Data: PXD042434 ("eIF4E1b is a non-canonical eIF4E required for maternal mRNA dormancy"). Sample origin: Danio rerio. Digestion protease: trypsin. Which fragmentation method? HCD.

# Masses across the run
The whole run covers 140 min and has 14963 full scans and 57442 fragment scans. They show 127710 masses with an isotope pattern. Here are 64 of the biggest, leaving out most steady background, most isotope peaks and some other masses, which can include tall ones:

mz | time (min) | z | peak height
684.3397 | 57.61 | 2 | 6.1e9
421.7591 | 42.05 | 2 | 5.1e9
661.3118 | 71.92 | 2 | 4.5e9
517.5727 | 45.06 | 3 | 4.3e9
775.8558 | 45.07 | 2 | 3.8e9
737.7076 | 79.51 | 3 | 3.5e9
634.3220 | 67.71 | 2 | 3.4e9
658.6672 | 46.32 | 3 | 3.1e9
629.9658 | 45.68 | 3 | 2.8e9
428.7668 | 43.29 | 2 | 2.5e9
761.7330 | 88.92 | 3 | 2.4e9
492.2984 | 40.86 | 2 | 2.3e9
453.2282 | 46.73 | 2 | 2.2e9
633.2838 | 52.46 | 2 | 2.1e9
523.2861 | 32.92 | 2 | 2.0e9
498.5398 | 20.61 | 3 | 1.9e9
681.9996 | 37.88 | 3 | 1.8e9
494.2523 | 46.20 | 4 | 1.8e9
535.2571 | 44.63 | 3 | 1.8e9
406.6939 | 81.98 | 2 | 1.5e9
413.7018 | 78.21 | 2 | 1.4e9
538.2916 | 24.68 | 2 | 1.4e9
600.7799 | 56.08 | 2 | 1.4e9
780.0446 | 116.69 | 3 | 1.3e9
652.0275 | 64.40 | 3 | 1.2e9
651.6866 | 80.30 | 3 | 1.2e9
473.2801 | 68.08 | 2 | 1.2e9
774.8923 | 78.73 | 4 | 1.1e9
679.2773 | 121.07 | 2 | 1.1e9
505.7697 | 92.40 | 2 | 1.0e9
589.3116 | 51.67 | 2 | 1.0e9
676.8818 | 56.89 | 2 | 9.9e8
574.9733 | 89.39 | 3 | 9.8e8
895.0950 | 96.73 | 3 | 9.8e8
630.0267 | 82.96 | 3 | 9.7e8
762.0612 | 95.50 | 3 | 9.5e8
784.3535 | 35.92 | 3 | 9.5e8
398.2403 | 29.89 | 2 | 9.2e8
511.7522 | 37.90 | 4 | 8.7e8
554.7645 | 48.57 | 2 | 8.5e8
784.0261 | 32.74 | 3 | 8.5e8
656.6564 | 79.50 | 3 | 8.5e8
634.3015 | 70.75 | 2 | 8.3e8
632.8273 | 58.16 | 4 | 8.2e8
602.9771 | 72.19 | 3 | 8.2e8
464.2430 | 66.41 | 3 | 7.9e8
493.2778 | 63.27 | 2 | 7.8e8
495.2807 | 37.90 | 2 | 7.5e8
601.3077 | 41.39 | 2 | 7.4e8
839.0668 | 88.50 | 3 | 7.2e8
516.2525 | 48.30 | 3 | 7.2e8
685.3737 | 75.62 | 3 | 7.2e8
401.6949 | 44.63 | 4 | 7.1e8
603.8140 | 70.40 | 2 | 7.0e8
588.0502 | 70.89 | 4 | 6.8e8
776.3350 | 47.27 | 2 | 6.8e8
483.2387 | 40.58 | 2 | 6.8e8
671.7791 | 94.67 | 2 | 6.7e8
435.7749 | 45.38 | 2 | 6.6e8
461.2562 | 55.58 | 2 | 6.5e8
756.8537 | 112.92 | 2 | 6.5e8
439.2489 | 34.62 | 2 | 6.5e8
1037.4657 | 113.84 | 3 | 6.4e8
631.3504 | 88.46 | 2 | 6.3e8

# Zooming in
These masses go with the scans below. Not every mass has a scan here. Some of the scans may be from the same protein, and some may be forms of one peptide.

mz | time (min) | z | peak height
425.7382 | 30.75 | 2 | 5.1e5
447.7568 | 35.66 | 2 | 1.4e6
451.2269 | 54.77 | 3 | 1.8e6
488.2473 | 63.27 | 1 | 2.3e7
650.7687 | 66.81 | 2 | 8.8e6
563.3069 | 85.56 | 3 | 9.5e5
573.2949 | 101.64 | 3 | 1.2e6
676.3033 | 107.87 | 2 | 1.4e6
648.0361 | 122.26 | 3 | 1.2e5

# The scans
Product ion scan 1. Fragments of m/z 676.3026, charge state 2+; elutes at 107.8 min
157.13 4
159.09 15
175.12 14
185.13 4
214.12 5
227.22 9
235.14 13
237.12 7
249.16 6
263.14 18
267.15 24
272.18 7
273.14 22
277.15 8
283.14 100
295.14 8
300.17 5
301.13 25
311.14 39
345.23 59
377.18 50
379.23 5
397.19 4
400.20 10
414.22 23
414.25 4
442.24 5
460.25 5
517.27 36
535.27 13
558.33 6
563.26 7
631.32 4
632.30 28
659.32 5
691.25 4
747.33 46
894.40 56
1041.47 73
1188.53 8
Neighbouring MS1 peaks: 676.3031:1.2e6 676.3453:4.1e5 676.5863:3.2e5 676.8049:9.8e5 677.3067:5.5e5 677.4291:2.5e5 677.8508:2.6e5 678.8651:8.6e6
Assigned peaks:
* 175.12 = y(1) +R
* 345.23 = y(3) +GL
* 460.25 = y(4) +N[Deamidated]
* 517.27 = y(5) +G
* 632.30 = y(6) +D
* 747.33 = y(7) +D
* 894.40 = y(8) +F
* 1041.47 = y(9) +F
* 1188.53 = y(10) +F
* 311.14 = b(2) +YF
* 442.24 = y(4)-18
* 283.14 = a(2)
* 267.15 = int FF-28
* 295.14 = int FF
Assignment: YFFFDDGN[Deamidated]GLR [0.99]

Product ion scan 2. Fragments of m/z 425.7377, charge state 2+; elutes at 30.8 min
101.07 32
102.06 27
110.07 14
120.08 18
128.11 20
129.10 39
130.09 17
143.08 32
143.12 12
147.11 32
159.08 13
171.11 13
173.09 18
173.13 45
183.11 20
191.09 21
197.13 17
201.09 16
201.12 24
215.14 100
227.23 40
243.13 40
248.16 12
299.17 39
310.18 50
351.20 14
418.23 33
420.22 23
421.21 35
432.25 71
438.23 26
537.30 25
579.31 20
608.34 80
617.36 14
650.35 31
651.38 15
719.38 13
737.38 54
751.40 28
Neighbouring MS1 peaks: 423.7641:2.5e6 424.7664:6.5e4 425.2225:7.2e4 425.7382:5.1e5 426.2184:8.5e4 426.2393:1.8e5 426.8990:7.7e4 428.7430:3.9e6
Assigned peaks:
* 147.11 = y(1) +K
* 248.16 = y(2) +T
* 432.25 = y(4) +PS
* 579.31 = y(5) +F
* 650.35 = y(6) +A
* 751.40 = y(7) +T
* 201.12 = b(2) +VT
* 129.10 = y(1)-18
* 130.09 = y(1)-17
* 183.11 = b(2)-18
* 173.13 = a(2)
* 120.08 = imm. F
Assignment: VTAFPSTK [0.98]

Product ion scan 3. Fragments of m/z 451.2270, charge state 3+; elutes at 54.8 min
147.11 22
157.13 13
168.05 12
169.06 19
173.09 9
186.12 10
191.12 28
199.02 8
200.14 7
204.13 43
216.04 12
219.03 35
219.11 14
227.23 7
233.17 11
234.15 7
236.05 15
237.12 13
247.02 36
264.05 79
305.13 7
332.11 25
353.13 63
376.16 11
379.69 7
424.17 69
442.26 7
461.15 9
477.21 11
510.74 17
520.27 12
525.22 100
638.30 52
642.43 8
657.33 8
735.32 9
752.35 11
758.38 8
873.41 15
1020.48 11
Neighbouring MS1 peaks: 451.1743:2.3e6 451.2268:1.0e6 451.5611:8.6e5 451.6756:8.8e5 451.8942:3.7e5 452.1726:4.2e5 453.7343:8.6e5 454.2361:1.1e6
Assigned peaks:
* 147.11 = y(1) +K
* 234.15 = y(2) +S
* 520.27 = y(5) +SQA
* 657.33 = y(6) +H
* 758.38 = y(7) +T
* 379.69 = y(7)^2
* 873.41 = y(8) +D
* 1020.48 = y(9) +F
* 510.74 = y(9)^2
* 219.11 = b(2) +FA
* 191.12 = a(2)
Assignment: FALFDTHSQASK [0.99]

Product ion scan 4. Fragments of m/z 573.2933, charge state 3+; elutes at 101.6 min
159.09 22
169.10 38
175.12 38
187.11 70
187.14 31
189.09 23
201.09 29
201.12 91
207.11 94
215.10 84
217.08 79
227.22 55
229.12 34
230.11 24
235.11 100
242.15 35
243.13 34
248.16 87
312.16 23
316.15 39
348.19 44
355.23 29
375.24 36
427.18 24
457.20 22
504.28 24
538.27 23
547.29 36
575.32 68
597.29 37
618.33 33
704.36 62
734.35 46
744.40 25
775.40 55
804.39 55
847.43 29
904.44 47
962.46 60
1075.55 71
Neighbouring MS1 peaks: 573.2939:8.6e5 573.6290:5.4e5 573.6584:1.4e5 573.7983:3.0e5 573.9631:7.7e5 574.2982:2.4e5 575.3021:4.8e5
Assigned peaks:
* 248.16 = y(2) +TK
* 597.29 = y(5) +SFD
* 734.35 = y(6) +H
* 847.43 = y(7) +L
* 962.46 = y(8) +D
* 1075.55 = y(9) +L
* 538.27 = y(9)^2
* 215.10 = b(2) +VD
* 187.11 = a(2)
* 316.15 = int DLS
Assignment: VDLSEVLDLHSFDTK [0.99]

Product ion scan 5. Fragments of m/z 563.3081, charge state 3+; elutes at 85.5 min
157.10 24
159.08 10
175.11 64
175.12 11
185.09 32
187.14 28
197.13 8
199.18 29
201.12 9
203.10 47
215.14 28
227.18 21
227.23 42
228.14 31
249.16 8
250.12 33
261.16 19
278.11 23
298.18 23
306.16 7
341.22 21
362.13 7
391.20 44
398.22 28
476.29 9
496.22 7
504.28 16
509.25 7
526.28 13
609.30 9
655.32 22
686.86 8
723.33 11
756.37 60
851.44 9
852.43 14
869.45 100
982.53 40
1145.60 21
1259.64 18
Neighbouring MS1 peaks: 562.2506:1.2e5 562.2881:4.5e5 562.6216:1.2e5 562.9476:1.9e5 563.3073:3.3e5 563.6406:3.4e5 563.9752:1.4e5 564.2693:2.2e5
Assigned peaks:
* 261.16 = y(2) +NK
* 398.22 = y(3) +H
* 526.28 = y(4) +Q
* 655.32 = y(5) +E
* 756.37 = y(6) +T
* 869.45 = y(7) +L
* 982.53 = y(8) +I
* 1145.60 = y(9) +Y
* 1259.64 = y(10) +N
* 686.86 = y(11)^2 +L
* 203.10 = b(2) +TT
* 509.25 = y(4)-17
* 851.44 = y(7)-18
* 852.43 = y(7)-17
* 185.09 = b(2)-18
* 298.18 = b(3)-18
* 175.11 = a(2)
* 187.14 = int TL-28
* 197.13 = int TL-18
* 199.18 = int LL-28
* 215.14 = int TL
* 227.18 = int LL
* 228.14 = int LN
* 250.12 = int NY-28
* 278.11 = int NY
* 341.22 = int LLN
* 391.20 = int LNY
* 496.22 = int TEQH
* 504.28 = int LLNY
Assignment: TTLLNYILTEQHNK [0.99]

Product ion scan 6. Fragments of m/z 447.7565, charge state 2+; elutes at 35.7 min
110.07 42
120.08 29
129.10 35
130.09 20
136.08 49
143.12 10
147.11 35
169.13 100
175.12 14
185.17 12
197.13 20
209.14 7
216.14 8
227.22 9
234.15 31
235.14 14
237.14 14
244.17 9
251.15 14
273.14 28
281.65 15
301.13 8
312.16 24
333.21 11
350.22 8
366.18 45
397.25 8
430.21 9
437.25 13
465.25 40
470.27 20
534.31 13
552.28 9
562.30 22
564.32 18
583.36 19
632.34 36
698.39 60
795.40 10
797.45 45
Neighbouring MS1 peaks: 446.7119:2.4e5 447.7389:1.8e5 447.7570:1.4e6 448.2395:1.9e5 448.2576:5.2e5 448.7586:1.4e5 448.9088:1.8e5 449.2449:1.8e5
Assigned peaks:
* 147.11 = y(1) +K
* 234.15 = y(2) +S
* 333.21 = y(3) +V
* 470.27 = y(4) +H
* 583.36 = y(5) +I
* 698.39 = y(6) +D
* 797.45 = y(7) +V
* 197.13 = b(2) +PV
* 312.16 = b(3) +D
* 562.30 = b(5) +IH
* 281.65 = b(5)^2
* 129.10 = y(1)-18
* 130.09 = y(1)-17
* 216.14 = y(2)-18
* 169.13 = a(2)
* 534.31 = a(5)
* 209.14 = int HV-28
* 237.14 = int HV
* 251.15 = int IH
* 350.22 = int IHV
* 366.18 = int DIH
* 437.25 = int IHVS
* 465.25 = int VDIH
* 110.07 = imm. H
Assignment: PVDIHVSK [0.99]

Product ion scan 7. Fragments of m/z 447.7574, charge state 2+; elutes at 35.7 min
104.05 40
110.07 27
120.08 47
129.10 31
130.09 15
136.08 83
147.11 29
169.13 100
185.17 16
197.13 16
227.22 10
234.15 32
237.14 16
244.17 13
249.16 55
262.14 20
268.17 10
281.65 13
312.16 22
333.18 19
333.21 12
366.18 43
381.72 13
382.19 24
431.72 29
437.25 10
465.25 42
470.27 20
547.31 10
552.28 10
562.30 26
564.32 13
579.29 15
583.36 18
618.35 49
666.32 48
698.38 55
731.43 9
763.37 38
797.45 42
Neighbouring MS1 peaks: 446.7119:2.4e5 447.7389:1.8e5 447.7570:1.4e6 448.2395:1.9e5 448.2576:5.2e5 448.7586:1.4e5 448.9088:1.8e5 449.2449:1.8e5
Same precursor as scan 6 and at about the same time. The peaks in common include that scan's b(5)^2, y(1), y(2), y(3), y(4), y(5), y(6) and y(7).
Assigned peaks:
* 147.11 = y(1) +K
* 234.15 = y(2) +S
* 333.21 = y(3) +V
* 470.27 = y(4) +H
* 583.36 = y(5) +I
* 698.38 = y(6) +D
* 797.45 = y(7) +V
* 197.13 = b(2) +PV
* 312.16 = b(3) +D
* 562.30 = b(5) +IH
* 281.65 = b(5)^2
* 129.10 = y(1)-18
* 130.09 = y(1)-17
* 169.13 = a(2)
* 366.18 = int DIH
* 437.25 = int IHVS
* 465.25 = int VDIH
* 110.07 = imm. H
Assignment: PVDIHVSK [0.99]

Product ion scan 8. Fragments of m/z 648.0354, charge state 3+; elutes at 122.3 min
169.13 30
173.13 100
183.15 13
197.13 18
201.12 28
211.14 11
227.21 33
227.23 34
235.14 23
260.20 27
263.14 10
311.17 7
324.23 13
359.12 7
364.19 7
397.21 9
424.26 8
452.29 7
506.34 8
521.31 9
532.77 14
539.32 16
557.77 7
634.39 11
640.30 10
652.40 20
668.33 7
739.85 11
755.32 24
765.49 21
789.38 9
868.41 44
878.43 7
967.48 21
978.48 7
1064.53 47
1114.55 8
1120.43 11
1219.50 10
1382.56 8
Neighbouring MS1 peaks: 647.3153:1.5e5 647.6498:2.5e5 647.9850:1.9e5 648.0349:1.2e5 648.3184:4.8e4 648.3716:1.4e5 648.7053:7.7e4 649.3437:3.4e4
Assigned peaks:
* 397.21 = y(3) +YSK
* 640.30 = y(5) +QD
* 755.32 = y(6) +D
* 868.41 = y(7) +I
* 967.48 = y(8) +V
* 1064.53 = y(9) +P
* 532.77 = y(9)^2
* 211.14 = b(2) +PI
* 324.23 = b(3) +L
* 452.29 = b(4) +Q
* 539.32 = b(5) +S
* 652.40 = b(6) +L
* 765.49 = b(7) +L
* 521.31 = b(5)-18
* 634.39 = b(6)-18
* 183.15 = a(2)
* 169.13 = int PV-28
* 173.13 = int SL-28
* 197.13 = int PV
* 201.12 = int SL
* 359.12 = int DQD
* 668.33 = int PVIDQD
Assignment: PILQSLLLPVIDQDYSK [0.99]

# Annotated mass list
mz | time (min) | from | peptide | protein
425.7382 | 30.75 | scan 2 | VTAFPSTK | emc1
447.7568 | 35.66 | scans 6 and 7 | PVDIHVSK | spcs3
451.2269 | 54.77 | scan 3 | FALFDTHSQASK | emc1
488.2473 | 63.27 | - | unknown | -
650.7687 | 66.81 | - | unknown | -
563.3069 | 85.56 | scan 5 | TTLLNYILTEQHNK | zng1
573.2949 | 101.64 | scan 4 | VDLSEVLDLHSFDTK | zng1
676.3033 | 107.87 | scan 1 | YFFFDDGN[Deamidated]GLR | spcs3
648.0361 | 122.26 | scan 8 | PILQSLLLPVIDQDYSK | emc1

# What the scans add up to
- Scans 1, 6 and 7: 2 peptides of Signal peptidase complex subunit 3 (spcs3, Q6NWJ2). These scans cover residues 38-45 and 127-137 of its 180 residues.
- Scans 2, 3 and 8: 3 peptides of ER membrane protein complex subunit 1 (emc1, A0A8M9PDY1). These scans cover residues 41-52, 593-609 and 620-627 of its 964 residues.
- Scans 4 and 5: 2 peptides of Zinc-regulated GTPase metalloprotein activator 1 (zng1, B0R0B1). These scans cover residues 38-51 and 219-233 of its 366 residues.